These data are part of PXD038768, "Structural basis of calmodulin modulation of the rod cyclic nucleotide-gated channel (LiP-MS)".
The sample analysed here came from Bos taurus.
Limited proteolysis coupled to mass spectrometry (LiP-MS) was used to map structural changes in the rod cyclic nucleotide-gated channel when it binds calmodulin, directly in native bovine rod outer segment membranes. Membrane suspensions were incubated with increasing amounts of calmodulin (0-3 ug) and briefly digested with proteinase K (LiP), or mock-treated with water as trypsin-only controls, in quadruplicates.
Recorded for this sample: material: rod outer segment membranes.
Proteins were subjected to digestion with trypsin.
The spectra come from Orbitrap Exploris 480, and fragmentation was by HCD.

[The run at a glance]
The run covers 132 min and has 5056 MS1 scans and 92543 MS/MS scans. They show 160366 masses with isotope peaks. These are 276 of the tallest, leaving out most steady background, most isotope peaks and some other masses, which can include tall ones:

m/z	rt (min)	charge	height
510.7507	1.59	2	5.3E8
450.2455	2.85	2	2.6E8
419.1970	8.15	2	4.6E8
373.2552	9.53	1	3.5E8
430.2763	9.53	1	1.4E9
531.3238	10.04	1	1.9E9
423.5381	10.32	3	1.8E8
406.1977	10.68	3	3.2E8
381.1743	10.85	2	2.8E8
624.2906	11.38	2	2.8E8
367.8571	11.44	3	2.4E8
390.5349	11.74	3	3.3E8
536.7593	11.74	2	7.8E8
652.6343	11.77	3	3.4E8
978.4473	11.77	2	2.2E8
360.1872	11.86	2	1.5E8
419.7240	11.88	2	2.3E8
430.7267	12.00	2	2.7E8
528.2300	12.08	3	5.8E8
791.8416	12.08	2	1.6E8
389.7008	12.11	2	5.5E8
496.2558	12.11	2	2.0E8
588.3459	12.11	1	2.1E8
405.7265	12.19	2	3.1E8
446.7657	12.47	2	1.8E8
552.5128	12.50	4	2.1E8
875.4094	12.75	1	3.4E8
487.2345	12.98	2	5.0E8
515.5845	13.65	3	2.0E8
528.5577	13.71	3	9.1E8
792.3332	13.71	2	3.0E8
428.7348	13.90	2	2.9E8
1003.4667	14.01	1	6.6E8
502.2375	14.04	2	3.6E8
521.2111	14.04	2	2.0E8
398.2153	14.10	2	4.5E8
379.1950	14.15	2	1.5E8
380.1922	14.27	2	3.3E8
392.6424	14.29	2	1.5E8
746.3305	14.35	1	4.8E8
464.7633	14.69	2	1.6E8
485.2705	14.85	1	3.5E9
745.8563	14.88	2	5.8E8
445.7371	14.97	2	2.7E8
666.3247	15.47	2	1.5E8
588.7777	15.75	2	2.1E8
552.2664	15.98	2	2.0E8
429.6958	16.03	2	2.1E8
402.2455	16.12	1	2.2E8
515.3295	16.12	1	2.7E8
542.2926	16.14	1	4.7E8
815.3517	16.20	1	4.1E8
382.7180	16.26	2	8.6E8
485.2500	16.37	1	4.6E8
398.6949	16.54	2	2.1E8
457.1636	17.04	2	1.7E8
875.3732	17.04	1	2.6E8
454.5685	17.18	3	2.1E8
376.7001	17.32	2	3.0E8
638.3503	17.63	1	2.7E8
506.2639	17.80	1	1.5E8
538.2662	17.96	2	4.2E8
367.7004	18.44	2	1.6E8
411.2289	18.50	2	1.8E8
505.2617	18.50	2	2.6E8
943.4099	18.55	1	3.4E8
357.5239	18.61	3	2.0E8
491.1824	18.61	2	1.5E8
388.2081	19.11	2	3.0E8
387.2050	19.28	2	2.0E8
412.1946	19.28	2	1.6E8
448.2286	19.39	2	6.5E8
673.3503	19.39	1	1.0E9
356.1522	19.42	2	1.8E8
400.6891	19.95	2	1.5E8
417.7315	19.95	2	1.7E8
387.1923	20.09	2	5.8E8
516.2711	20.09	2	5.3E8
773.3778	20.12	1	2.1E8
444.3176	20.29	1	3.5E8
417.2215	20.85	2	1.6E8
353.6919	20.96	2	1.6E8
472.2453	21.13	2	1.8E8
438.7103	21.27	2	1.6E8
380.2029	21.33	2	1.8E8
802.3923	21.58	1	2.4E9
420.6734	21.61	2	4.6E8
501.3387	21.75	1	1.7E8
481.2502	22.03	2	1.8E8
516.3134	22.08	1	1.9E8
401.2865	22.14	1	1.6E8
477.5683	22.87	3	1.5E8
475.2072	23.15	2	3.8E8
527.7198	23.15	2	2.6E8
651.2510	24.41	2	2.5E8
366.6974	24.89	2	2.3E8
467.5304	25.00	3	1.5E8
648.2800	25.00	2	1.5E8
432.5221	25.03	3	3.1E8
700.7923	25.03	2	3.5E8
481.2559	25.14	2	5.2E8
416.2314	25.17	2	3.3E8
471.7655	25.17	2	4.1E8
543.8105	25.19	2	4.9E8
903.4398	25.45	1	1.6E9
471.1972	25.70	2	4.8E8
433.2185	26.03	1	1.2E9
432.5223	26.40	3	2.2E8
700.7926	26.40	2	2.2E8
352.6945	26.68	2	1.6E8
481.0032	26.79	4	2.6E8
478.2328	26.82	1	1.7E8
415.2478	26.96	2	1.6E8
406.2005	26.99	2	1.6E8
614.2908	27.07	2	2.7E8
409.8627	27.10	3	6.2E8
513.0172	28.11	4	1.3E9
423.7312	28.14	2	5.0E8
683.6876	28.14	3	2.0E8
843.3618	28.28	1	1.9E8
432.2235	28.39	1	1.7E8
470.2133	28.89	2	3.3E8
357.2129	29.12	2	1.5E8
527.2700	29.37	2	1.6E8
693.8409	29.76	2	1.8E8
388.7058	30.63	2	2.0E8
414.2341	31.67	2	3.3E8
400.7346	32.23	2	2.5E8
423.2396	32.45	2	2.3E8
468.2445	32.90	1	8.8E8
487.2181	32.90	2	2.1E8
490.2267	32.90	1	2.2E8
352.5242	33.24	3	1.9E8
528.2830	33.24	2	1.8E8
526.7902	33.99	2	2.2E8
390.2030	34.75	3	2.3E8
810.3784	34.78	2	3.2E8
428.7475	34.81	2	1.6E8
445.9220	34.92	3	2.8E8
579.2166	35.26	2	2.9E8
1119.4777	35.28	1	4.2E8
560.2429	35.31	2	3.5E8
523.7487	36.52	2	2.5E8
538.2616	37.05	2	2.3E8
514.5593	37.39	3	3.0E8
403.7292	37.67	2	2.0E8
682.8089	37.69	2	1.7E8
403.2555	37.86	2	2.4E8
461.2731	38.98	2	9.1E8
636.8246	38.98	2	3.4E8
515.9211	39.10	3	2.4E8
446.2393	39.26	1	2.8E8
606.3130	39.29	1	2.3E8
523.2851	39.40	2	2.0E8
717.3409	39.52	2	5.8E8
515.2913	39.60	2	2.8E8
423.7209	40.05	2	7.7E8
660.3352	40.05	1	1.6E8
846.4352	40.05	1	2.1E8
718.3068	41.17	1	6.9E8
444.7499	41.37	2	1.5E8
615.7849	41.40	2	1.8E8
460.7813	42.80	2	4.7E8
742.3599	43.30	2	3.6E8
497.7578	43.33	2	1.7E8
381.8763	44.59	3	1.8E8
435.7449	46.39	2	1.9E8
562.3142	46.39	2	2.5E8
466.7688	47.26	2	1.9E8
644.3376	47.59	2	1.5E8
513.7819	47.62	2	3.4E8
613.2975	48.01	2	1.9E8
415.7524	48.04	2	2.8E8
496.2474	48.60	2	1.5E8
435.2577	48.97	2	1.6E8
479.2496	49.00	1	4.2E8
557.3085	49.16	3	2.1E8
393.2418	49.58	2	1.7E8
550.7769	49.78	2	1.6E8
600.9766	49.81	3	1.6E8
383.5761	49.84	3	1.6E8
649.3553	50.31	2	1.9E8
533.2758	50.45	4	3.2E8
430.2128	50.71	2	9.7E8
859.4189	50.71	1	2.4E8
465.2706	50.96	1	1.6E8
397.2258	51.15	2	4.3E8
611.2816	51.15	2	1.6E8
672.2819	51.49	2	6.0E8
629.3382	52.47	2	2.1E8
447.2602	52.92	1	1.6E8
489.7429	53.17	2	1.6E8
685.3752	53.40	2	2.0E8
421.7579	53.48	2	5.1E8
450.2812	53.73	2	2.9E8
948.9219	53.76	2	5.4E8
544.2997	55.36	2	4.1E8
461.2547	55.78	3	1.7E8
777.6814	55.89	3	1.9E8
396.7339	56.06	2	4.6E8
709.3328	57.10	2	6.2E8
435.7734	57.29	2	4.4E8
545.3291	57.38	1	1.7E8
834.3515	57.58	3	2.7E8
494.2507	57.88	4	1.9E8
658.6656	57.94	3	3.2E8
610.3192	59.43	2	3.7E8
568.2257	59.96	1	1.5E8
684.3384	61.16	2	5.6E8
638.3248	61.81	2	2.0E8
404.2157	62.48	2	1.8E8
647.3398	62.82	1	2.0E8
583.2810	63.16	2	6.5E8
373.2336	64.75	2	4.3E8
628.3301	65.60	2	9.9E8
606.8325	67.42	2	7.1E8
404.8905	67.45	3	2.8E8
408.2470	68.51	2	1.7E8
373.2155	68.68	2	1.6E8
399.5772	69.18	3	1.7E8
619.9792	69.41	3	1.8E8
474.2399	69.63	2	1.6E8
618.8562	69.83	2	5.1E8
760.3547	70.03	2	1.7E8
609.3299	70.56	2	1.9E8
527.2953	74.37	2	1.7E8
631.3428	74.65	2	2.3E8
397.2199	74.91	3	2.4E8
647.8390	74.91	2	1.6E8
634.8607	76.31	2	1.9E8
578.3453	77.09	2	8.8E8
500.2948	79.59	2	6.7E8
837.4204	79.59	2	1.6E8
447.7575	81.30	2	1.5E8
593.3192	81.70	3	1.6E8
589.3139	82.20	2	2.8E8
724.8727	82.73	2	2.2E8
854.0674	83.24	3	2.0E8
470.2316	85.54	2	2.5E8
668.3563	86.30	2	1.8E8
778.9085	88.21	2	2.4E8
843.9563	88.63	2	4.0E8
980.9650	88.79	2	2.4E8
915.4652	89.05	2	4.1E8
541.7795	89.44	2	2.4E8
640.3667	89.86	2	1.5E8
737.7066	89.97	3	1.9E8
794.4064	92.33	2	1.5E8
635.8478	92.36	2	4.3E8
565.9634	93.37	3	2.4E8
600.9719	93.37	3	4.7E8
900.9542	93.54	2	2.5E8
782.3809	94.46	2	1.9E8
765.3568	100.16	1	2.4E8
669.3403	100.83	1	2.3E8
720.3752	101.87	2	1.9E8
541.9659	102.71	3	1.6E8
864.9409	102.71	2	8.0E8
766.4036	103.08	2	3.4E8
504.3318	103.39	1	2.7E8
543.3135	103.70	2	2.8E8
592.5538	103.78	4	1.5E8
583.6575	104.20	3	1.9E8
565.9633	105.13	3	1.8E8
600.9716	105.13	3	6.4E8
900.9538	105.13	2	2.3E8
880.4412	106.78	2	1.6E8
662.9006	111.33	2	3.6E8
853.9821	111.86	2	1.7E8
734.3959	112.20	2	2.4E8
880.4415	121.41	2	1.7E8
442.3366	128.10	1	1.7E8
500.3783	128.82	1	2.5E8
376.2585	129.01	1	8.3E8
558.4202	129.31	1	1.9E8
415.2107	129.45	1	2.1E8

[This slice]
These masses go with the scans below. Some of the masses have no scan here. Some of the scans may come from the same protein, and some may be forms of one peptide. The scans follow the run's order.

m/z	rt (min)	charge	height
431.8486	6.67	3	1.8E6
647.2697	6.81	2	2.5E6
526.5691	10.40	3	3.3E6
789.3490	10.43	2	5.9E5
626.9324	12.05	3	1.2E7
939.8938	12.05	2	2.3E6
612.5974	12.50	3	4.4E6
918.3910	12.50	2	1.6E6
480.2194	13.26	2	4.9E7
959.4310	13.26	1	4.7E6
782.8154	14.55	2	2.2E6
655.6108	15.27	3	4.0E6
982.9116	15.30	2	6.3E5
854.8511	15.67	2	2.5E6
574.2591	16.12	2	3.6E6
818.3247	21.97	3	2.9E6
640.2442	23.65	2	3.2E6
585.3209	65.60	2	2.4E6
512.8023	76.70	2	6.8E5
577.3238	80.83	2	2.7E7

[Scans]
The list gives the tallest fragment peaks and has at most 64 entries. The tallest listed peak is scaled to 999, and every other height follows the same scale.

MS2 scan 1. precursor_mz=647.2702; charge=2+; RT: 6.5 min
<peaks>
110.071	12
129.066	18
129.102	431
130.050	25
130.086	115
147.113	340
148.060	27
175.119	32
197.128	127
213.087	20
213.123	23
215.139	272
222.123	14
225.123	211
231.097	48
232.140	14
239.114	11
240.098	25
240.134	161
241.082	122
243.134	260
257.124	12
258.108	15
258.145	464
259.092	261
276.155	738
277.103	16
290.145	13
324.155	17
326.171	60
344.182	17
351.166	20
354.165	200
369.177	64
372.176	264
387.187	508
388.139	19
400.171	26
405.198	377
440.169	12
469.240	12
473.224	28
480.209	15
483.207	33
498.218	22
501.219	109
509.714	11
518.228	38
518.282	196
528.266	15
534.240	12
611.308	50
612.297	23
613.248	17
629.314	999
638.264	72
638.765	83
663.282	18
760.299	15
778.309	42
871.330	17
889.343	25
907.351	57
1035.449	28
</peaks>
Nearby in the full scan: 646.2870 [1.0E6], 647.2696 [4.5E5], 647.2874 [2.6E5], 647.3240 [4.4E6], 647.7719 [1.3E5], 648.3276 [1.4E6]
Peaks accounted for: 147.11 -> y1 +K | 276.16 -> y2 +E | 405.20 -> y3 +E | 534.24 -> y4 +E | 663.28 -> y5 +E | 778.31 -> y6 +D | 907.35 -> y7 +E | 1035.45 -> y8 +K | 518.23 -> y8^2+ | 259.09 -> b2 +EE | 387.19 -> b3 +K | 760.30 -> b6 +EDE | 889.34 -> b7 +E | 129.10 -> y1-H2O | 130.09 -> y1-NH3 | 258.15 -> y2-H2O | 509.71 -> y8-NH3^2+ | 241.08 -> b2-H2O | 369.18 -> b3-H2O | 498.22 -> b4-H2O | 613.25 -> b5-H2O | 871.33 -> b7-H2O | 231.10 -> a2 | 638.26 -> p-H2O^2+ | 638.77 -> p-H2O^2+ 13C
Peptide call: EEKEDEEEEK (99%)
From: Cyclic nucleotide-gated channel beta-1 (CNGB1, Q28181)

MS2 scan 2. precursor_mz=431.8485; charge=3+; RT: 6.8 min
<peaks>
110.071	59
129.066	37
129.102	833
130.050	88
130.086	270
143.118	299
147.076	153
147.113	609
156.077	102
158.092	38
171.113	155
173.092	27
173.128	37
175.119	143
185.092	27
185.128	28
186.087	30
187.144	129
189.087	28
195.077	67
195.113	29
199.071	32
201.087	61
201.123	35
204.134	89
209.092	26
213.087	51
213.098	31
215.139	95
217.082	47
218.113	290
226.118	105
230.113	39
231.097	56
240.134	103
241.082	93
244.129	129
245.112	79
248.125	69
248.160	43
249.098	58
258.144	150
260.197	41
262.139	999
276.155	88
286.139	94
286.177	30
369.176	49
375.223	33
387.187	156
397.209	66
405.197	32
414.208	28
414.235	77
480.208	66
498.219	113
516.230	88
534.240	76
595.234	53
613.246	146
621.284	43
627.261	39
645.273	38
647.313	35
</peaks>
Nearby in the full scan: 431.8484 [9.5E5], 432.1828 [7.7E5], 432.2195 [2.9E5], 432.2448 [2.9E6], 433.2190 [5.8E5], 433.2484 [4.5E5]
The same neutral mass as scan 1, at another charge and at about the same time. The peaks in common include scan 1's b3, y1, y2, y3 and y4.
Peaks accounted for: 147.11 -> y1 +K | 276.16 -> y2 +E | 405.20 -> y3 +E | 534.24 -> y4 +E | 387.19 -> b3 +EEK | 516.23 -> b4 +E | 129.10 -> y1-H2O | 130.09 -> y1-NH3 | 258.14 -> y2-H2O | 645.27 -> y5-H2O | 241.08 -> b2-H2O | 369.18 -> b3-H2O | 185.09 -> b3-H2O^2+ | 498.22 -> b4-H2O | 613.25 -> b5-H2O | 231.10 -> a2
Peptide call: EEKEDEEEEK (99%)
From: Cyclic nucleotide-gated channel beta-1 (CNGB1, Q28181)

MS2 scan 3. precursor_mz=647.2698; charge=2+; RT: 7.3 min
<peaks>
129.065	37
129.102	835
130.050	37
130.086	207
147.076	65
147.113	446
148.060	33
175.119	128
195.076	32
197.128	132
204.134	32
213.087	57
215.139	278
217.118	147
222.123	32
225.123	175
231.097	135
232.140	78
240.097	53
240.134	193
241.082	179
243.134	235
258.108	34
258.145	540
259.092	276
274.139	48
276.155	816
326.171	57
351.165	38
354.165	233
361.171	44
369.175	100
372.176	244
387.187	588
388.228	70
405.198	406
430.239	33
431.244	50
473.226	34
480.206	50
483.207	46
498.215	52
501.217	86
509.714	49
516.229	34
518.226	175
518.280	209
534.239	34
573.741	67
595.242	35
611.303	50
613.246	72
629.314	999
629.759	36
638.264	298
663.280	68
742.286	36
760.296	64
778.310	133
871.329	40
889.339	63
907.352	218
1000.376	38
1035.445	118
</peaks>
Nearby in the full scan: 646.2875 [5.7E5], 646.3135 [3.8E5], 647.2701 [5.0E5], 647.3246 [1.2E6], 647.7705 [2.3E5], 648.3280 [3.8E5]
The same precursor as scan 1. Shared peaks include that scan's y2, y3, y4, y5, y6, y7, y8 and y8^2+.
Peaks accounted for: 147.11 -> y1 +K | 276.16 -> y2 +E | 405.20 -> y3 +E | 534.24 -> y4 +E | 663.28 -> y5 +E | 778.31 -> y6 +D | 907.35 -> y7 +E | 1035.45 -> y8 +K | 518.23 -> y8^2+ | 259.09 -> b2 +EE | 387.19 -> b3 +K | 516.23 -> b4 +E | 760.30 -> b6 +DE | 889.34 -> b7 +E | 129.10 -> y1-H2O | 130.09 -> y1-NH3 | 258.15 -> y2-H2O | 509.71 -> y8-NH3^2+ | 573.74 -> y9-H2O^2+ | 241.08 -> b2-H2O | 369.18 -> b3-H2O | 498.22 -> b4-H2O | 613.25 -> b5-H2O | 742.29 -> b6-H2O | 871.33 -> b7-H2O | 1000.38 -> b8-H2O | 231.10 -> a2 | 638.26 -> p-H2O^2+
Peptide call: EEKEDEEEEK (99%)
From: Cyclic nucleotide-gated channel beta-1 (CNGB1, Q28181)

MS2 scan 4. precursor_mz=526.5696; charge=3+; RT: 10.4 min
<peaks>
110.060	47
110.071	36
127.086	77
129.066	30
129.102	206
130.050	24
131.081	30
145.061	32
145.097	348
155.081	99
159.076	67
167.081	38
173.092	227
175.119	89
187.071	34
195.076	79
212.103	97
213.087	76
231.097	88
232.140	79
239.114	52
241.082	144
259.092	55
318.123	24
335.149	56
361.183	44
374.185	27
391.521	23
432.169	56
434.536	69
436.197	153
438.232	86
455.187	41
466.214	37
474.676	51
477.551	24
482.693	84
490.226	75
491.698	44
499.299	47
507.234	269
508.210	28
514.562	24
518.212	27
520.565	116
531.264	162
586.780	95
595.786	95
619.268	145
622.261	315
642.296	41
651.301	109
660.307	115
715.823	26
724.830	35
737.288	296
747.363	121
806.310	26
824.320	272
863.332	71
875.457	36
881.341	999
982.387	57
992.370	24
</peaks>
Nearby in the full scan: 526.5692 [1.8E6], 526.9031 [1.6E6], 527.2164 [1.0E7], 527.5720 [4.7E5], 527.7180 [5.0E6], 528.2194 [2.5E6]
Peaks accounted for: 175.12 -> y1 +R | 232.14 -> y2 +G | 361.18 -> y3 +E | 490.23 -> y4 +E | 619.27 -> y5 +E | 747.36 -> y6 +K | 374.19 -> y6^2+ | 875.46 -> y7 +K | 438.23 -> y7^2+ | 531.26 -> y9^2+ +GE | 595.79 -> y10^2+ +E | 660.31 -> y11^2+ +E | 724.83 -> y12^2+ +E | 259.09 -> b2 +EE | 586.78 -> y10-H2O^2+ | 651.30 -> y11-H2O^2+ | 715.82 -> y12-H2O^2+ | 241.08 -> b2-H2O | 231.10 -> a2 | 520.57 -> p-H2O^3+
Peptide call: EEEEGEKKEEEGR (99%)
From: Cyclic nucleotide-gated channel beta-1 (CNGB1, Q28181)

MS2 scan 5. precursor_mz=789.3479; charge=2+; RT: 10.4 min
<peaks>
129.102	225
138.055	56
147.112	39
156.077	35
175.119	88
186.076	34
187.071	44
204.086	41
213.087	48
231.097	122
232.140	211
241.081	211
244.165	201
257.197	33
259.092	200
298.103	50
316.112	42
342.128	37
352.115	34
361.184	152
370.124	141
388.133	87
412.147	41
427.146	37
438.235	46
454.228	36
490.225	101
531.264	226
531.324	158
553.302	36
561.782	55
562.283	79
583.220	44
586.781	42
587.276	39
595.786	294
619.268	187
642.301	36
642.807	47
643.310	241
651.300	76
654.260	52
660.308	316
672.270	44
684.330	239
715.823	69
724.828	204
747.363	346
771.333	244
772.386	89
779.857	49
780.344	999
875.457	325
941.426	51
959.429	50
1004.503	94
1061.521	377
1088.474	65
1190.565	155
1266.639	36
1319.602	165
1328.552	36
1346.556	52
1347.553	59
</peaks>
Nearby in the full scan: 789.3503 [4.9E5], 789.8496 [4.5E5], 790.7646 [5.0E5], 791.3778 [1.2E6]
Same neutral mass as scan 4, at another charge and at about the same time. The peaks in common include that scan's y5, y6, y7, y7^2+, y9^2+, y10^2+, y11^2+ and y12^2+.
Peaks accounted for: 175.12 -> y1 +R | 232.14 -> y2 +G | 361.18 -> y3 +E | 490.23 -> y4 +E | 619.27 -> y5 +E | 747.36 -> y6 +K | 875.46 -> y7 +K | 438.24 -> y7^2+ | 1004.50 -> y8 +E | 1061.52 -> y9 +G | 531.26 -> y9^2+ | 1190.57 -> y10 +E | 595.79 -> y10^2+ | 1319.60 -> y11 +E | 660.31 -> y11^2+ | 724.83 -> y12^2+ +E | 259.09 -> b2 +EE | 388.13 -> b3 +E | 959.43 -> b8 | 1088.47 -> b9 +E | 1346.56 -> b11 +EE | 586.78 -> y10-H2O^2+ | 587.28 -> y10-NH3^2+ | 651.30 -> y11-H2O^2+ | 715.82 -> y12-H2O^2+ | 241.08 -> b2-H2O | 370.12 -> b3-H2O | 941.43 -> b8-H2O | 1328.55 -> b11-H2O | 231.10 -> a2 | 780.34 -> p-H2O^2+ | 187.07 -> int(EG) | 257.20 -> int(KK) | 298.10 -> int(EEG-H2O) | 316.11 -> int(EEG) | 1347.55 -> b11 13C
Peptide call: EEEEGEKKEEEGR (99%)
From: Cyclic nucleotide-gated channel beta-1 (CNGB1, Q28181)

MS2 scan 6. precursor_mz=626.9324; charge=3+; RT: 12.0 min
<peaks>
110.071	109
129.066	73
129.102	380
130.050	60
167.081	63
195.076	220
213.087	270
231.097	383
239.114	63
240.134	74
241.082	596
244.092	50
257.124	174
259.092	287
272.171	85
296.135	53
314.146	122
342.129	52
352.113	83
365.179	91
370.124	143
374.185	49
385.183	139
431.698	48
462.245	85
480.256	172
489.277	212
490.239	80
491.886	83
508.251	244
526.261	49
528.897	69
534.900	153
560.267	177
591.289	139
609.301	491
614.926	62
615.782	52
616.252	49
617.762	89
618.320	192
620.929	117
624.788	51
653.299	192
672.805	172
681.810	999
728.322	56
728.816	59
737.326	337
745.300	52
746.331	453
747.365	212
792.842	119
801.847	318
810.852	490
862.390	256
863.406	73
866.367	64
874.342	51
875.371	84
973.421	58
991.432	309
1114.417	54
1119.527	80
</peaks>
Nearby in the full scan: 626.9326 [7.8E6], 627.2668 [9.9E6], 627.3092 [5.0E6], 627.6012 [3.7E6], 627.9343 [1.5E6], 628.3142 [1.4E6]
Peaks accounted for: 489.28 -> y4 | 618.32 -> y5 +E | 747.37 -> y6 +E | 374.19 -> y6^2+ | 862.39 -> y7 +D | 431.70 -> y7^2+ | 991.43 -> y8 +E | 1119.53 -> y9 +K | 560.27 -> y9^2+ | 624.79 -> y10^2+ +E | 653.30 -> y11^2+ +G | 681.81 -> y12^2+ +G | 746.33 -> y13^2+ +E | 810.85 -> y14^2+ +E | 875.37 -> y15^2+ +E | 259.09 -> b2 +EE | 129.10 -> y1-H2O | 365.18 -> y6-H2O^2+ | 973.42 -> y8-H2O | 615.78 -> y10-H2O^2+ | 672.81 -> y12-H2O^2+ | 737.33 -> y13-H2O^2+ | 801.85 -> y14-H2O^2+ | 866.37 -> y15-H2O^2+ | 241.08 -> b2-H2O | 370.12 -> b3-H2O | 1114.42 -> b10-H2O | 231.10 -> a2 | 620.93 -> p-H2O^3+ | 244.09 -> int(EGG)
Peptide call: EEEEGGEKEDEEGREK (99%)
From: Cyclic nucleotide-gated channel beta-1 (CNGB1, Q28181)

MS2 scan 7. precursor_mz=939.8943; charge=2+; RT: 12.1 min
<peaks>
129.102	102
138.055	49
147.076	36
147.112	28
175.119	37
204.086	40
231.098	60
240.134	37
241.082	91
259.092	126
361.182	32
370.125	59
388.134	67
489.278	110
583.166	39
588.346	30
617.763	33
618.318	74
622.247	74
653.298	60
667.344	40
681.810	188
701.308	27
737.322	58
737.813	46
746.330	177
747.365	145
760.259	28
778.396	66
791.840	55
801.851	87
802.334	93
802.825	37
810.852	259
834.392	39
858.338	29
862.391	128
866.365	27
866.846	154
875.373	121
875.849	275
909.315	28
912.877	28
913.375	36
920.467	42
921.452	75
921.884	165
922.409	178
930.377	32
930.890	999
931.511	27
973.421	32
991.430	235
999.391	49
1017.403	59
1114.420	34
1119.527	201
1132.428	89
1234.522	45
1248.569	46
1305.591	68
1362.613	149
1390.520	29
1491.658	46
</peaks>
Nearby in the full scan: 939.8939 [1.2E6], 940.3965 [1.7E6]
Same neutral mass as scan 6, at another charge and at about the same time. The peaks in common include scan 6's y7, y8, y9, y11^2+, y12^2+, y13^2+, y14^2+ and y15^2+.
Peaks accounted for: 147.11 -> y1 +K | 489.28 -> y4 +GRE | 618.32 -> y5 +E | 747.37 -> y6 +E | 862.39 -> y7 +D | 991.43 -> y8 +E | 1119.53 -> y9 +K | 1248.57 -> y10 +E | 1305.59 -> y11 +G | 653.30 -> y11^2+ | 1362.61 -> y12 +G | 681.81 -> y12^2+ | 1491.66 -> y13 +E | 746.33 -> y13^2+ | 810.85 -> y14^2+ +E | 875.37 -> y15^2+ +E | 259.09 -> b2 +EE | 388.13 -> b3 +E | 760.26 -> b7 | 1017.40 -> b9 +KE | 1132.43 -> b10 +D | 1390.52 -> b12 +EE | 866.85 -> b15^2+ +GRE | 129.10 -> y1-H2O | 973.42 -> y8-H2O | 737.32 -> y13-H2O^2+ | 737.81 -> y13-NH3^2+ | 801.85 -> y14-H2O^2+ | 866.37 -> y15-H2O^2+ | 241.08 -> b2-H2O | 370.13 -> b3-H2O | 999.39 -> b9-H2O | 1114.42 -> b10-H2O | 858.34 -> b15-NH3^2+ | 231.10 -> a2 | 930.89 -> p-H2O^2+
Peptide call: EEEEGGEKEDEEGREK (99%)
From: Cyclic nucleotide-gated channel beta-1 (CNGB1, Q28181)

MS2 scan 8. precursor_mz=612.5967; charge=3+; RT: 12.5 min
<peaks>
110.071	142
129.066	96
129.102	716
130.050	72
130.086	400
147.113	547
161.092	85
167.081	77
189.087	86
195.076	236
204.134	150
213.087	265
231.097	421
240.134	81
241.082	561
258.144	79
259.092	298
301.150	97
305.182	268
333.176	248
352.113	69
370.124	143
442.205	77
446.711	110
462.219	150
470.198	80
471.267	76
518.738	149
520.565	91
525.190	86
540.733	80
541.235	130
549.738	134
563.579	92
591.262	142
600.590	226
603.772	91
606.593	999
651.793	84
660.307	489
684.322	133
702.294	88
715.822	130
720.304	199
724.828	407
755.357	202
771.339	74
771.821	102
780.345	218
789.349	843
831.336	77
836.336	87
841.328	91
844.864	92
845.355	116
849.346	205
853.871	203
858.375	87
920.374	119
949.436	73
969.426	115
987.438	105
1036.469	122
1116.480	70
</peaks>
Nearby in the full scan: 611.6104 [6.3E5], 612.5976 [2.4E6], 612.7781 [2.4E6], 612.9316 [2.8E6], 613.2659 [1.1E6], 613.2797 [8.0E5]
Peaks accounted for: 147.11 -> y1 +K | 333.18 -> y3 +GE | 462.22 -> y4 +E | 591.26 -> y5 +E | 720.30 -> y6 +E | 849.35 -> y7 +E | 660.31 -> y11^2+ | 724.83 -> y12^2+ +E | 789.35 -> y13^2+ +E | 853.87 -> y14^2+ +E | 259.09 -> b2 +EE | 987.44 -> b8 | 1116.48 -> b9 +E | 129.10 -> y1-H2O | 130.09 -> y1-NH3 | 258.14 -> y2-H2O | 702.29 -> y6-H2O | 831.34 -> y7-H2O | 651.79 -> y11-NH3^2+ | 715.82 -> y12-H2O^2+ | 780.35 -> y13-H2O^2+ | 844.86 -> y14-H2O^2+ | 241.08 -> b2-H2O | 370.12 -> b3-H2O | 841.33 -> b7-H2O | 969.43 -> b8-H2O | 549.74 -> b9-H2O^2+ | 836.34 -> b14-H2O^2+ | 231.10 -> a2 | 606.59 -> p-H2O^3+ | 471.27 -> int(GREK)
Peptide call: EEEEGREKEEEEGEK (99%)
From: Cyclic nucleotide-gated channel beta-1 (CNGB1, Q28181)

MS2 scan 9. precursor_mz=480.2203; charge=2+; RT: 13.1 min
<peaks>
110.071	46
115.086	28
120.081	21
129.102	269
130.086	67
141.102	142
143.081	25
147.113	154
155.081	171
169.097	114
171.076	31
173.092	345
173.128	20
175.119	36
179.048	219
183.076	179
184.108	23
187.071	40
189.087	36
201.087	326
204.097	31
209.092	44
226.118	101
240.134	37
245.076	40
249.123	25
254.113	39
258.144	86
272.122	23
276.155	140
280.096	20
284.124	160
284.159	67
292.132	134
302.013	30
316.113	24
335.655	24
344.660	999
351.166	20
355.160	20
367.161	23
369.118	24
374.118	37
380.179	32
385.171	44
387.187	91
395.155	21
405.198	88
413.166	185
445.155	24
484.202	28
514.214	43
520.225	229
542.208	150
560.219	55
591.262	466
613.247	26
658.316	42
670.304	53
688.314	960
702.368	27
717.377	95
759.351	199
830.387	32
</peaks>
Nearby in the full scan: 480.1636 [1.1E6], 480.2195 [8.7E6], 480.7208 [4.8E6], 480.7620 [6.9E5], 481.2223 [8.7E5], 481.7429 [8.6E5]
Peaks accounted for: 147.11 -> y1 +K | 276.16 -> y2 +E | 405.20 -> y3 +E | 520.23 -> y4 +D | 591.26 -> y5 +A | 688.31 -> y6 +P | 344.66 -> y6^2+ | 759.35 -> y7 +A | 380.18 -> y7^2+ | 830.39 -> y8 +A | 201.09 -> b2 +EA | 272.12 -> b3 +A | 129.10 -> y1-H2O | 130.09 -> y1-NH3 | 258.14 -> y2-H2O | 387.19 -> y3-H2O | 670.30 -> y6-H2O | 335.66 -> y6-H2O^2+ | 183.08 -> b2-H2O | 254.11 -> b3-H2O | 351.17 -> b4-H2O | 173.09 -> a2 | 115.09 -> int(AA-CO) | 141.10 -> int(AP-CO) | 143.08 -> int(AA) | 169.10 -> int(AP) | 187.07 -> int(AD) | 240.13 -> int(AAP) | 245.08 -> int(DE) | 284.12 -> int(PAD) | 316.11 -> int(ADE) | 355.16 -> int(APAD) | 374.12 -> int(DEE) | 413.17 -> int(PADE) | 445.16 -> int(ADEE) | 542.21 -> int(PADEE)
Peptide call: EAAPADEEK (99%)
From: Cyclic nucleotide-gated channel beta-1 (CNGB1, Q28181)

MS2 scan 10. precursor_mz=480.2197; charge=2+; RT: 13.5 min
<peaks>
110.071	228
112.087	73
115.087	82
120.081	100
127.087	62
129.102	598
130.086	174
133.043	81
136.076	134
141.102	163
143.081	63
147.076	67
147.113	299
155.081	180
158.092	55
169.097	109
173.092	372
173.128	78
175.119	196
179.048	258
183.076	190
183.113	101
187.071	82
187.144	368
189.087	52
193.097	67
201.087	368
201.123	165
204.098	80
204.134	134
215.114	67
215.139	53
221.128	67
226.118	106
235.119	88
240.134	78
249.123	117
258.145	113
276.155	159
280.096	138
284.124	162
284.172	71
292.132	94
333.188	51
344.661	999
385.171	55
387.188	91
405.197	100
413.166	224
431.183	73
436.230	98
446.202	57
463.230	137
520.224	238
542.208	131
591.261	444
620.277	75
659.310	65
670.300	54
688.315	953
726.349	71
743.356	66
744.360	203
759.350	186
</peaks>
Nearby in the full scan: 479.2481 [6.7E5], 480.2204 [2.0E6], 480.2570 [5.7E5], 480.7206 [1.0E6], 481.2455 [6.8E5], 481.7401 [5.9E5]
Same precursor as scan 9 and at about the same time. Shared peaks include scan 9's y1, y2, y3, y4, y5, y6, y6^2+ and y7.
Peaks accounted for: 147.11 -> y1 +K | 276.16 -> y2 +E | 405.20 -> y3 +E | 520.22 -> y4 +D | 591.26 -> y5 +A | 688.32 -> y6 +P | 344.66 -> y6^2+ | 759.35 -> y7 +A | 201.09 -> b2 +EA | 129.10 -> y1-H2O | 130.09 -> y1-NH3 | 258.15 -> y2-H2O | 387.19 -> y3-H2O | 670.30 -> y6-H2O | 183.08 -> b2-H2O | 173.09 -> a2 | 115.09 -> int(AA-CO) | 141.10 -> int(AP-CO) | 143.08 -> int(AA) | 169.10 -> int(AP) | 187.07 -> int(AD) | 240.13 -> int(AAP) | 284.12 -> int(PAD) | 413.17 -> int(PADE) | 542.21 -> int(PADEE)
Peptide call: EAAPADEEK (99%)
From: Cyclic nucleotide-gated channel beta-1 (CNGB1, Q28181)

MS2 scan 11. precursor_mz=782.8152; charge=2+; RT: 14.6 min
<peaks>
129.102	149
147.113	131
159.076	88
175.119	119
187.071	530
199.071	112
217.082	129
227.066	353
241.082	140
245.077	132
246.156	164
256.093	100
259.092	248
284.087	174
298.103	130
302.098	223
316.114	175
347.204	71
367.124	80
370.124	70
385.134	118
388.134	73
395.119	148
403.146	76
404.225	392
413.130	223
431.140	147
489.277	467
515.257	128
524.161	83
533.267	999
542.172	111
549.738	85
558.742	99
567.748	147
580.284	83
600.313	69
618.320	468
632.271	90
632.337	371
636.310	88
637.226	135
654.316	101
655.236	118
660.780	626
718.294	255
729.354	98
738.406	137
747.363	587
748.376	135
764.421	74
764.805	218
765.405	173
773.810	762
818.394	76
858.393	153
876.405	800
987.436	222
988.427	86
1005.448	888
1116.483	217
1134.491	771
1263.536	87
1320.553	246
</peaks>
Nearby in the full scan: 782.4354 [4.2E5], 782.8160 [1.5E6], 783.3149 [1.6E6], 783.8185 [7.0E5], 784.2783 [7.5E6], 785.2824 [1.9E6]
Peaks accounted for: 147.11 -> y1 +K | 489.28 -> y4 +GRE | 618.32 -> y5 +E | 747.36 -> y6 +E | 876.41 -> y7 +E | 1005.45 -> y8 +E | 1134.49 -> y9 +E | 567.75 -> y9^2+ | 1263.54 -> y10 +E | 632.27 -> y10^2+ | 1320.55 -> y11 +G | 660.78 -> y11^2+ | 718.29 -> y12^2+ +D | 245.08 -> b2 +ED | 302.10 -> b3 +G | 431.14 -> b4 +E | 129.10 -> y1-H2O | 600.31 -> y5-H2O | 729.35 -> y6-H2O | 858.39 -> y7-H2O | 987.44 -> y8-H2O | 988.43 -> y8-NH3 | 1116.48 -> y9-H2O | 558.74 -> y9-H2O^2+ | 227.07 -> b2-H2O | 284.09 -> b3-H2O | 413.13 -> b4-H2O | 542.17 -> b5-H2O | 217.08 -> a2 | 403.15 -> a4 | 773.81 -> p-H2O^2+ | 159.08 -> int(GE-CO) | 187.07 -> int(GE) | 241.08 -> int(EE-H2O) | 259.09 -> int(EE) | 298.10 -> int(GEE-H2O) | 316.11 -> int(GEE) | 370.12 -> int(EEE-H2O) | 388.13 -> int(EEE)
Peptide call: EDGEEEEEEGREK (99%)
From: Cyclic nucleotide-gated channel beta-1 (CNGB1, Q28181)

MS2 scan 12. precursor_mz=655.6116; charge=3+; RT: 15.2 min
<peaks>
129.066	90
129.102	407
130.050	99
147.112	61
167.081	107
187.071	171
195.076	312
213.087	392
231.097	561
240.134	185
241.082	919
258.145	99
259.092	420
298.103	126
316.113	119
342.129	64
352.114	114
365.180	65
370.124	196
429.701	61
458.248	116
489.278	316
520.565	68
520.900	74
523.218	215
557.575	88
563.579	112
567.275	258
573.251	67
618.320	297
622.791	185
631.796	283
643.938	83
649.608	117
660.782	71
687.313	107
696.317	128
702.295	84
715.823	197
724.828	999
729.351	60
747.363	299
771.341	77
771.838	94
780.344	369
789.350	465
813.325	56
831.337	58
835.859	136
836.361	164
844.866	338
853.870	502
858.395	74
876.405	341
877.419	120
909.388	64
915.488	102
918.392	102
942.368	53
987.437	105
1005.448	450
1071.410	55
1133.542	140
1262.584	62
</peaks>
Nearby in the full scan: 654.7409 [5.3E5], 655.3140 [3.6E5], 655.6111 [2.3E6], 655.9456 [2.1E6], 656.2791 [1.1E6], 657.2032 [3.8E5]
Peaks accounted for: 147.11 -> y1 +K | 489.28 -> y4 +GRE | 618.32 -> y5 +E | 747.36 -> y6 +E | 876.41 -> y7 +E | 1005.45 -> y8 +E | 1133.54 -> y9 +K | 567.28 -> y9^2+ | 1262.58 -> y10 +E | 631.80 -> y10^2+ | 696.32 -> y11^2+ +E | 724.83 -> y12^2+ +G | 789.35 -> y13^2+ +E | 853.87 -> y14^2+ +E | 918.39 -> y15^2+ +E | 259.09 -> b2 +EE | 129.10 -> y1-H2O | 258.15 -> y2-H2O | 729.35 -> y6-H2O | 365.18 -> y6-H2O^2+ | 858.40 -> y7-H2O | 429.70 -> y7-H2O^2+ | 987.44 -> y8-H2O | 622.79 -> y10-H2O^2+ | 687.31 -> y11-H2O^2+ | 715.82 -> y12-H2O^2+ | 780.34 -> y13-H2O^2+ | 844.87 -> y14-H2O^2+ | 909.39 -> y15-H2O^2+ | 241.08 -> b2-H2O | 370.12 -> b3-H2O | 942.37 -> b8-H2O | 1071.41 -> b9-H2O | 231.10 -> a2 | 649.61 -> p-H2O^3+ | 187.07 -> int(EG) | 298.10 -> int(EEG-H2O) | 316.11 -> int(EEG)
Peptide call: EEEEGEEKEEEEGREK (99%)
From: Cyclic nucleotide-gated channel beta-1 (CNGB1, Q28181)

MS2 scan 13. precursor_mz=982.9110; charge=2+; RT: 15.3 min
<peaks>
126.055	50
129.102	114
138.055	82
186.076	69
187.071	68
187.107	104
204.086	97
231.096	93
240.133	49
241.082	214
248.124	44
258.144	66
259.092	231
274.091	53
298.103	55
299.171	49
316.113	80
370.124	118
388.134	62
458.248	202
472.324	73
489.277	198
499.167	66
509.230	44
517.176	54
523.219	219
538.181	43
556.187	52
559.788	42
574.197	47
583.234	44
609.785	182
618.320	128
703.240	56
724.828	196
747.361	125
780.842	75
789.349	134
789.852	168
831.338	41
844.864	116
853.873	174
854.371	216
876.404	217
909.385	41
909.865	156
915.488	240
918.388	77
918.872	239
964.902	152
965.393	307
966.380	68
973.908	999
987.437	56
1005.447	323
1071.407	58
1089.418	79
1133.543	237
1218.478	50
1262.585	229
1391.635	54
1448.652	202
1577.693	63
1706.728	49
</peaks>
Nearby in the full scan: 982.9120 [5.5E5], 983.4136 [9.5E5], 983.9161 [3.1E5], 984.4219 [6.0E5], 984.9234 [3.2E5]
The same neutral mass as scan 12, in a different charge state and at about the same time. The peaks in common include that scan's y7, y8, y9, y10, y12^2+, y13^2+, y14^2+ and y15^2+.
Peaks accounted for: 489.28 -> y4 | 618.32 -> y5 +E | 747.36 -> y6 +E | 876.40 -> y7 +E | 1005.45 -> y8 +E | 1133.54 -> y9 +K | 1262.59 -> y10 +E | 1391.64 -> y11 +E | 1448.65 -> y12 +G | 724.83 -> y12^2+ | 1577.69 -> y13 +E | 789.35 -> y13^2+ | 1706.73 -> y14 +E | 853.87 -> y14^2+ | 918.39 -> y15^2+ +E | 259.09 -> b2 +EE | 388.13 -> b3 +E | 517.18 -> b4 +E | 574.20 -> b5 +G | 703.24 -> b6 +E | 1089.42 -> b9 +EKE | 909.87 -> b15^2+ | 129.10 -> y1-H2O | 258.14 -> y2-H2O | 987.44 -> y8-H2O | 780.84 -> y13-NH3^2+ | 844.86 -> y14-H2O^2+ | 909.39 -> y15-H2O^2+ | 241.08 -> b2-H2O | 370.12 -> b3-H2O | 499.17 -> b4-H2O | 556.19 -> b5-H2O | 1071.41 -> b9-H2O | 231.10 -> a2 | 973.91 -> p-H2O^2+ | 187.07 -> int(EG) | 298.10 -> int(EEG-H2O) | 316.11 -> int(EEG) | 789.85 -> y13^2+ 13C | 854.37 -> y14^2+ 13C
Peptide call: EEEEGEEKEEEEGREK (99%)
From: Cyclic nucleotide-gated channel beta-1 (CNGB1, Q28181)

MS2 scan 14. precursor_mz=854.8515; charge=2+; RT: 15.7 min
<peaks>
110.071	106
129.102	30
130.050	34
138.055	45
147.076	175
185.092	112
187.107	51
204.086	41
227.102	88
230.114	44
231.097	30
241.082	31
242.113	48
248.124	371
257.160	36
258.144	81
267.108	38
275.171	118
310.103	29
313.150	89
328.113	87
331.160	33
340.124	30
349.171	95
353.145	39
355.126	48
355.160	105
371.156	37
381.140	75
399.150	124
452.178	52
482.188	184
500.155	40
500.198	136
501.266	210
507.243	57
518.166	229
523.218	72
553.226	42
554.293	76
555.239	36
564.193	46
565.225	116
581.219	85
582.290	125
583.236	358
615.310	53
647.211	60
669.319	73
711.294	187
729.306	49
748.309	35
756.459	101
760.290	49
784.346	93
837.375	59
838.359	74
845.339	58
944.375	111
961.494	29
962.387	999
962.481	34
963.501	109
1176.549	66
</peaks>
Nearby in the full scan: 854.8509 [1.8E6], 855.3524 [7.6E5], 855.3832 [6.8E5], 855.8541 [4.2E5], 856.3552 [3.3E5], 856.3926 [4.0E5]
Peaks accounted for: 748.31 -> y6 | 241.08 -> b2-H2O | 231.10 -> a2 | 845.34 -> p-H2O^2+
Peptide call: EEEEGEEKEEEEGR at M+1 (60%) or none of these (40%)
From: Cyclic nucleotide-gated channel beta-1 (CNGB1, Q28181), if the peptide is right

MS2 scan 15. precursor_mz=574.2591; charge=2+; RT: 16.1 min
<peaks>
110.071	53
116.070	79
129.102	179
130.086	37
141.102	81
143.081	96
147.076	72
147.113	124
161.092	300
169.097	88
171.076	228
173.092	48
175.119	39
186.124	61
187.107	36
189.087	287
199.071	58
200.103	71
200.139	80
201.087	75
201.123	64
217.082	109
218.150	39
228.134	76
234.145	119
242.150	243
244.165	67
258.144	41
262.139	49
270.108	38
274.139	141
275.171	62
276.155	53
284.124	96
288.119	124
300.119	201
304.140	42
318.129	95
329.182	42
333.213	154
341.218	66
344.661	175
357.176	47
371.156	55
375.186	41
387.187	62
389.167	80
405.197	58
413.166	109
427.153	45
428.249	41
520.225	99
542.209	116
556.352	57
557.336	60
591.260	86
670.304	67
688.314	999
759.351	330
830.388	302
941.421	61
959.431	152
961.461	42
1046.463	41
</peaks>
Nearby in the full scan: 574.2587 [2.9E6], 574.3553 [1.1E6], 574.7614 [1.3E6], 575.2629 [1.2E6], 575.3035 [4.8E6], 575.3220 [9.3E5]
Against scan 9, this peptide measures about 188.08 Da heavier. Shared peaks include scan 9's y2, y3, y4, y5, y6, y6^2+, y7 and y8. Moved by the same mass: that scan's b2 to 389.17 (b4 here).
Peaks accounted for: 147.11 -> y1 +K | 276.16 -> y2 +E | 405.20 -> y3 +E | 520.23 -> y4 +D | 591.26 -> y5 +A | 688.31 -> y6 +P | 344.66 -> y6^2+ | 759.35 -> y7 +A | 830.39 -> y8 +A | 959.43 -> y9 +E | 1046.46 -> y10 +S | 189.09 -> b2 +TS | 318.13 -> b3 +E | 389.17 -> b4 +A | 129.10 -> y1-H2O | 130.09 -> y1-NH3 | 258.14 -> y2-H2O | 387.19 -> y3-H2O | 670.30 -> y6-H2O | 941.42 -> y9-H2O | 171.08 -> b2-H2O | 300.12 -> b3-H2O | 371.16 -> b4-H2O | 161.09 -> a2 | 141.10 -> int(AP-CO) | 143.08 -> int(AA) | 169.10 -> int(AP) | 173.09 -> int(EA-CO) | 199.07 -> int(SE-H2O) | 201.09 -> int(EA) | 217.08 -> int(SE) | 270.11 -> int(SEA-H2O) | 284.12 -> int(PAD) | 288.12 -> int(SEA) | 413.17 -> int(PADE) | 542.21 -> int(PADEE)
Peptide call: TSEAAPADEEK (99%)
From: Cyclic nucleotide-gated channel beta-1 (CNGB1, Q28181)

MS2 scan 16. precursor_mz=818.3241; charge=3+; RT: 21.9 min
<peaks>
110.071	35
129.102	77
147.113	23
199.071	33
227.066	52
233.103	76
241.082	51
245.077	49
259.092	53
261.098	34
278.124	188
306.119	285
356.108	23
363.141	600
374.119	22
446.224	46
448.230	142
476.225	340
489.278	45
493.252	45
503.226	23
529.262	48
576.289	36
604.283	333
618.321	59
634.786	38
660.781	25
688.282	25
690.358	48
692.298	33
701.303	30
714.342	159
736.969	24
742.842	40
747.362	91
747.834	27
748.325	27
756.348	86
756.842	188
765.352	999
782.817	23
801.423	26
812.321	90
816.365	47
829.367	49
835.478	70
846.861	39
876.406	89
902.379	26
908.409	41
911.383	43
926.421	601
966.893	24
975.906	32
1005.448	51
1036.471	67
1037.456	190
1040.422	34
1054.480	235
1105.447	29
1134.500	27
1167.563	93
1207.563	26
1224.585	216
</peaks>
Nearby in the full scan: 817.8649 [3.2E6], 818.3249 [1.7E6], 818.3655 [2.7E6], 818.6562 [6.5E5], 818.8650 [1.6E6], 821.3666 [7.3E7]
Relative to scan 11, the neutral mass is about 888.33 Da heavier. The peaks in common include scan 11's y1, y4, y5, y6, y7, y8, y9 and y11^2+.
Peaks accounted for: 147.11 -> y1 +K | 489.28 -> y4 +GRE | 618.32 -> y5 +E | 747.36 -> y6 +E | 876.41 -> y7 +E | 1005.45 -> y8 +E | 503.23 -> y8^2+ | 1134.50 -> y9 +E | 660.78 -> y11^2+ +GE | 782.82 -> y13^2+ +ED | 846.86 -> y14^2+ +K | 911.38 -> y15^2+ +E | 975.91 -> y16^2+ +E | 1040.42 -> y17^2+ +E | 736.97 -> y18^3+ +E | 245.08 -> b2 +ED | 374.12 -> b3 +E | 129.10 -> y1-H2O | 902.38 -> y15-H2O^2+ | 966.89 -> y16-H2O^2+ | 227.07 -> b2-H2O | 356.11 -> b3-H2O | 812.32 -> p-H2O^3+
Peptide call: EDEEEEKEDGEEEEEEGREK (90%)
From: Cyclic nucleotide-gated channel beta-1 (CNGB1, Q28181)

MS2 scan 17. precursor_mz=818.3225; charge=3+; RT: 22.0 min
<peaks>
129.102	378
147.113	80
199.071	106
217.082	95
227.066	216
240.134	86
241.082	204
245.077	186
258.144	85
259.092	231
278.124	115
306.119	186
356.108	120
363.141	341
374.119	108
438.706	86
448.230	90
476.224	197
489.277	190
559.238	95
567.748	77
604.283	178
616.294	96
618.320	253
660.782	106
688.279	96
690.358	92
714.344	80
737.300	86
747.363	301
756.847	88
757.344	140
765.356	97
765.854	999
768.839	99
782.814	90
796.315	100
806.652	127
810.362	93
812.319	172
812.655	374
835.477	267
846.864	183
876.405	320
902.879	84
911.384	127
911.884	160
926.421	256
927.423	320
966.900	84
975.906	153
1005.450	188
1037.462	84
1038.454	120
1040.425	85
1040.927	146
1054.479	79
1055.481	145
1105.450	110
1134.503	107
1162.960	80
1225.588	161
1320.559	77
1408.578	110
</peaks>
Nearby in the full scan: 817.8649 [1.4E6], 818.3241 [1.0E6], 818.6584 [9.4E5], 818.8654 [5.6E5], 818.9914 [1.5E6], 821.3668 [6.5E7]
Same precursor as scan 16 and at about the same time. Shared peaks include that scan's y7, y8, y11^2+, y13^2+, y14^2+, y15^2+, y16^2+ and y17^2+.
Peaks accounted for: 147.11 -> y1 +K | 489.28 -> y4 +GRE | 618.32 -> y5 +E | 747.36 -> y6 +E | 876.41 -> y7 +E | 438.71 -> y7^2+ | 1005.45 -> y8 +E | 567.75 -> y9^2+ +E | 1320.56 -> y11 +GE | 660.78 -> y11^2+ | 782.81 -> y13^2+ +ED | 846.86 -> y14^2+ +K | 911.38 -> y15^2+ +E | 975.91 -> y16^2+ +E | 1040.43 -> y17^2+ +E | 245.08 -> b2 +ED | 374.12 -> b3 +E | 129.10 -> y1-H2O | 258.14 -> y2-H2O | 559.24 -> y9-NH3^2+ | 902.88 -> y15-NH3^2+ | 966.90 -> y16-H2O^2+ | 227.07 -> b2-H2O | 356.11 -> b3-H2O | 217.08 -> a2 | 812.32 -> p-H2O^3+ | 812.66 -> p-NH3^3+ | 911.88 -> y15^2+ 13C | 1040.93 -> y17^2+ 13C
Peptide call: EDEEEEKEDGEEEEEEGREK (99%)
From: Cyclic nucleotide-gated channel beta-1 (CNGB1, Q28181)

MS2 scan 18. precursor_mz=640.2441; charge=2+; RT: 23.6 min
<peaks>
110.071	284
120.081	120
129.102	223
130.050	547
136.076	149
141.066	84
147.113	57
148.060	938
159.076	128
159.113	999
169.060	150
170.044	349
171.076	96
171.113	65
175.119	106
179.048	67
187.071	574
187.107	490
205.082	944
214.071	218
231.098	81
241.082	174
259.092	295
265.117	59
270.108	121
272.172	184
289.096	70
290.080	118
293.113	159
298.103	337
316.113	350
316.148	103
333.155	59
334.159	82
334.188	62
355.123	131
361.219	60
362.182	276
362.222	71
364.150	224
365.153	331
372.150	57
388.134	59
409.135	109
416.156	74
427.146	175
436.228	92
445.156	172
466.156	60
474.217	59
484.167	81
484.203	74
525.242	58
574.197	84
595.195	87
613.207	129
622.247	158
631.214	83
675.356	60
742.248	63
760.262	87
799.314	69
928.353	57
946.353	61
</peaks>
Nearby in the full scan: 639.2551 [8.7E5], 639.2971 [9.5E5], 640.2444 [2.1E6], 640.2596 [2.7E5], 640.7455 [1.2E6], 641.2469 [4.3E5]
Relative to scan 7, this peptide measures about 599.30 Da lighter. Recurring here: scan 7's b2, b3 and b7. Shifted by that mass: that scan's y6 to 148.06 (y1 here).
Peaks accounted for: 148.06 -> y1 +E | 259.09 -> b2 +EE | 388.13 -> b3 +E | 574.20 -> b5 +EG | 631.21 -> b6 +G | 760.26 -> b7 +E | 130.05 -> y1-H2O | 241.08 -> b2-H2O | 613.21 -> b6-H2O | 742.25 -> b7-H2O | 231.10 -> a2 | 298.10 -> int(EEG-H2O) | 316.11 -> int(EEG) | 445.16 -> int(EEEG)
Peptide call: EEEEGGEKEDE (98%)
From: Cyclic nucleotide-gated channel beta-1 (CNGB1, Q28181)

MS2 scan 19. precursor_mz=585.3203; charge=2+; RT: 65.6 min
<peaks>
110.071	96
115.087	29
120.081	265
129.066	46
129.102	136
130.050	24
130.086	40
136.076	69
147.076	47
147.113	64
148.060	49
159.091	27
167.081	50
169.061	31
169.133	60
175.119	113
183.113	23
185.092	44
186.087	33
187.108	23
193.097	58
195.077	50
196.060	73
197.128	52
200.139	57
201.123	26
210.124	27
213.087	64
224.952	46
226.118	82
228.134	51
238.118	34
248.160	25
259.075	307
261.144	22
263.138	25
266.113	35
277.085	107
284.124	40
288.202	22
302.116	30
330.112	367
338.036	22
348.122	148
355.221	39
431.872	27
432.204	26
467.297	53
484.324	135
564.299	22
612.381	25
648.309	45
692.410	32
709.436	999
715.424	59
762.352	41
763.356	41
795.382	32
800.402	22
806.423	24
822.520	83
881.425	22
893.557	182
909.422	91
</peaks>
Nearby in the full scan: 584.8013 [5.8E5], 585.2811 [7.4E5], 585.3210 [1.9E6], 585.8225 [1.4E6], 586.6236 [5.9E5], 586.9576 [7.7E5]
Peaks accounted for: 175.12 -> y1 +R | 288.20 -> y2 +I | 484.32 -> y4 +PV | 612.38 -> y5 +Q | 709.44 -> y6 +P | 355.22 -> y6^2+ | 822.52 -> y7 +L | 893.56 -> y8 +A | 277.09 -> b2 +EM(ox) | 348.12 -> b3 +A | 467.30 -> y4-NH3 | 692.41 -> y6-NH3 | 213.09 -> b2-CH4SO | 259.08 -> b2-H2O | 284.12 -> b3-CH4SO | 330.11 -> b3-H2O | 169.13 -> int(PV-CO) | 197.13 -> int(PV) | 226.12 -> int(PQ)
Peptide call: EM(ox)ALPQPVIR (99%)
From: Cyclic nucleotide-gated channel beta-1 (CNGB1, Q28181)

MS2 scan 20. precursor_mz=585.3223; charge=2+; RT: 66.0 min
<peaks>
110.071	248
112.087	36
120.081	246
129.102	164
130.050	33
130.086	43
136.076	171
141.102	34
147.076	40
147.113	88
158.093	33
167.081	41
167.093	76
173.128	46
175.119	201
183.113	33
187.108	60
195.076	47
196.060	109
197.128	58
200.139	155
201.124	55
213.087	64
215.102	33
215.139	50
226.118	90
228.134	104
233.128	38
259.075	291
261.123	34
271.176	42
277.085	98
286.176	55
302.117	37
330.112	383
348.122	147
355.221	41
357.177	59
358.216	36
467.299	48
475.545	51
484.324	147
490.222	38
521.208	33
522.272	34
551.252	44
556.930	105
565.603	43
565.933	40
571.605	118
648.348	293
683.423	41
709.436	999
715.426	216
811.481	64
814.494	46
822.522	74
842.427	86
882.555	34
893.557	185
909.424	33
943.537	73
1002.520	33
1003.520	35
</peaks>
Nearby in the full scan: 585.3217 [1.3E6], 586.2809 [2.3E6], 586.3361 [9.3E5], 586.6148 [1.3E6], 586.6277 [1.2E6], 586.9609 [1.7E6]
The same precursor as scan 19 and at about the same time. The peaks in common include scan 19's b2, b3, y1, y4, y6, y6^2+, y7 and y8.
Peaks accounted for: 175.12 -> y1 +R | 484.32 -> y4 +PVI | 709.44 -> y6 +PQ | 355.22 -> y6^2+ | 822.52 -> y7 +L | 893.56 -> y8 +A | 277.09 -> b2 +EM(ox) | 348.12 -> b3 +A | 158.09 -> y1-NH3 | 271.18 -> y2-NH3 | 467.30 -> y4-NH3 | 213.09 -> b2-CH4SO | 259.08 -> b2-H2O | 330.11 -> b3-H2O | 197.13 -> int(PV) | 226.12 -> int(PQ) | 112.09 -> R-NH3 immonium
Peptide call: EM(ox)ALPQPVIR (99%)
From: Cyclic nucleotide-gated channel beta-1 (CNGB1, Q28181)

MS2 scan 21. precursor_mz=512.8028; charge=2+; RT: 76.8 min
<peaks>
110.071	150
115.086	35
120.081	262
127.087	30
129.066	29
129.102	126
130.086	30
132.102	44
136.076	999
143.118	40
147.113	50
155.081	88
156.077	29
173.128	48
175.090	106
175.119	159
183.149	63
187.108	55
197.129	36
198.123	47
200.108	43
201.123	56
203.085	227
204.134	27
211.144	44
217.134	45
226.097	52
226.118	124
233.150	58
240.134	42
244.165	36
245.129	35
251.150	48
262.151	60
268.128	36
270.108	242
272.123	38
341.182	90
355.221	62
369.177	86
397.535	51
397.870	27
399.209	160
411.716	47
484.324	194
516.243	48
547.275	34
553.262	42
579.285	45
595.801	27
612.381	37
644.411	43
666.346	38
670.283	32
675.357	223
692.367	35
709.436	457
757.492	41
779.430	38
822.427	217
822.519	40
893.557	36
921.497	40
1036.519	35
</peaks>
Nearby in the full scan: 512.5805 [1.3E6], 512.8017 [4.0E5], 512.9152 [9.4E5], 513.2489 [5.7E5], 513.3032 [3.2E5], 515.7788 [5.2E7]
Compared with scan 19, this peptide measures about 145.03 Da lighter. The peaks in common include scan 19's y1, y4, y5, y6, y6^2+, y7 and y8. Shifted by that mass: scan 19's b3 to 203.09 (b2 here).
Peaks accounted for: 175.12 -> y1 +R | 484.32 -> y4 +PVI | 612.38 -> y5 +Q | 709.44 -> y6 +P | 355.22 -> y6^2+ | 822.52 -> y7 +L | 893.56 -> y8 +A | 203.09 -> b2 +MA | 175.09 -> a2
Peptide call: MALPQPVIR (99%)
From: Cyclic nucleotide-gated channel beta-1 (CNGB1, Q28181)

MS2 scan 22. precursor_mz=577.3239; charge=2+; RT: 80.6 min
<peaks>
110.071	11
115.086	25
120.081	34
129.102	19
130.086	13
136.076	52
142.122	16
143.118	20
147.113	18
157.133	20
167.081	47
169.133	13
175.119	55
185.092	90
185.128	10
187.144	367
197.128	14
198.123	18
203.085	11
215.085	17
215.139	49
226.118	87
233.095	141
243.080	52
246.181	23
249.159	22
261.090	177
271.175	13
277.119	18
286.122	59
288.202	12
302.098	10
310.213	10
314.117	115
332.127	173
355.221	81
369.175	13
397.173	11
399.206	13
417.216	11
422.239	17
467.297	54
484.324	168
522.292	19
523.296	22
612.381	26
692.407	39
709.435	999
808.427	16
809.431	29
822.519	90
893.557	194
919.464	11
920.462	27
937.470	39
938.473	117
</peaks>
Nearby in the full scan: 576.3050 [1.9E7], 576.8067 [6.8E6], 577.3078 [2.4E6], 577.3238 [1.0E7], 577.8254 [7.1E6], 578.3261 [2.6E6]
Relative to scan 19, the neutral mass is about 15.99 Da lighter. Shared peaks include that scan's y1, y2, y4, y5, y6, y6^2+, y7 and y8. Moved by the same mass: scan 19's b2 to 261.09, b3 to 332.13.
Peaks accounted for: 175.12 -> y1 +R | 288.20 -> y2 +I | 484.32 -> y4 +PV | 612.38 -> y5 +Q | 709.44 -> y6 +P | 355.22 -> y6^2+ | 822.52 -> y7 +L | 893.56 -> y8 +A | 261.09 -> b2 +EM | 332.13 -> b3 +A | 271.18 -> y2-NH3 | 467.30 -> y4-NH3 | 692.41 -> y6-NH3 | 243.08 -> b2-H2O | 314.12 -> b3-H2O | 233.10 -> a2 | 157.13 -> int(AL-CO) | 169.13 -> int(PV-CO) | 185.13 -> int(AL) | 197.13 -> int(PV) | 198.12 -> int(PQ-CO) | 203.09 -> int(MA) | 226.12 -> int(PQ) | 310.21 -> int(PVI) | 422.24 -> int(PQPV)
Peptide call: EMALPQPVIR (99%)
From: Cyclic nucleotide-gated channel beta-1 (CNGB1, Q28181)

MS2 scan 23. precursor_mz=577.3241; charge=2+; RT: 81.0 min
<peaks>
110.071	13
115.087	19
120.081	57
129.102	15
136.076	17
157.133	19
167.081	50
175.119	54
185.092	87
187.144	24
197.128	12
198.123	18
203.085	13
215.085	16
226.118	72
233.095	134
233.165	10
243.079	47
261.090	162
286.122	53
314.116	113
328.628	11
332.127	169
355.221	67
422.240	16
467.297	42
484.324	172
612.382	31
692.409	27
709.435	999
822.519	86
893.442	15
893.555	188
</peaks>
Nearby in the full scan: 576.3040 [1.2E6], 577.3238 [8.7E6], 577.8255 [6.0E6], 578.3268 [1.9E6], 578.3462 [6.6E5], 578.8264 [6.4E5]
Same precursor as scan 22 and at about the same time. Recurring here: that scan's b3, y1, y4, y5, y6, y6^2+, y7 and y8.
Peaks accounted for: 175.12 -> y1 +R | 484.32 -> y4 +PVI | 612.38 -> y5 +Q | 709.44 -> y6 +P | 355.22 -> y6^2+ | 822.52 -> y7 +L | 893.56 -> y8 +A | 261.09 -> b2 +EM | 332.13 -> b3 +A | 467.30 -> y4-NH3 | 692.41 -> y6-NH3 | 243.08 -> b2-H2O | 314.12 -> b3-H2O | 233.10 -> a2 | 197.13 -> int(PV) | 198.12 -> int(PQ-CO) | 203.09 -> int(MA) | 226.12 -> int(PQ) | 422.24 -> int(PQPV)
Peptide call: EMALPQPVIR (99%)
From: Cyclic nucleotide-gated channel beta-1 (CNGB1, Q28181)

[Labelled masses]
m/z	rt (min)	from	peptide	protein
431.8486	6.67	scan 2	EEKEDEEEEK	CNGB1
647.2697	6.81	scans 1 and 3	EEKEDEEEEK	CNGB1
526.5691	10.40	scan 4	EEEEGEKKEEEGR	CNGB1
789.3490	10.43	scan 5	EEEEGEKKEEEGR	CNGB1
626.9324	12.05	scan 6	EEEEGGEKEDEEGREK	CNGB1
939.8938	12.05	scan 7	EEEEGGEKEDEEGREK	CNGB1
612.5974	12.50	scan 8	EEEEGREKEEEEGEK	CNGB1
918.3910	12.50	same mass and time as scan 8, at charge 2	EEEEGREKEEEEGEK	CNGB1
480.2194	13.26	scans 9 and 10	EAAPADEEK	CNGB1
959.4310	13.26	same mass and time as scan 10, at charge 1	EAAPADEEK	CNGB1
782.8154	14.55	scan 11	EDGEEEEEEGREK	CNGB1
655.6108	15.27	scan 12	EEEEGEEKEEEEGREK	CNGB1
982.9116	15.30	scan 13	EEEEGEEKEEEEGREK	CNGB1
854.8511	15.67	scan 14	EEEEGEEKEEEEGR at M+1 (uncertain)	CNGB1, if the peptide is right
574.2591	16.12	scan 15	TSEAAPADEEK	CNGB1
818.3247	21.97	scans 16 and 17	EDEEEEKEDGEEEEEEGREK	CNGB1
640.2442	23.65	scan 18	EEEEGGEKEDE	CNGB1
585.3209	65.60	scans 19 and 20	EM(ox)ALPQPVIR	CNGB1
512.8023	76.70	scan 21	MALPQPVIR	CNGB1
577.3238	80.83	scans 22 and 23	EMALPQPVIR	CNGB1

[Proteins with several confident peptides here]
- Scans 1, 2, 3, 4, 5, 6, 7, 8, 9, 10, 11, 12, 13, 15, 16, 17, 18, 19, 20, 21, 22 and 23: 12 peptides of Cyclic nucleotide-gated channel beta-1 (CNGB1, Q28181). These scans cover residues 264-273, 329-339, 355-406 and 409-424 of its 1394 residues. Scan 14 may belong here too.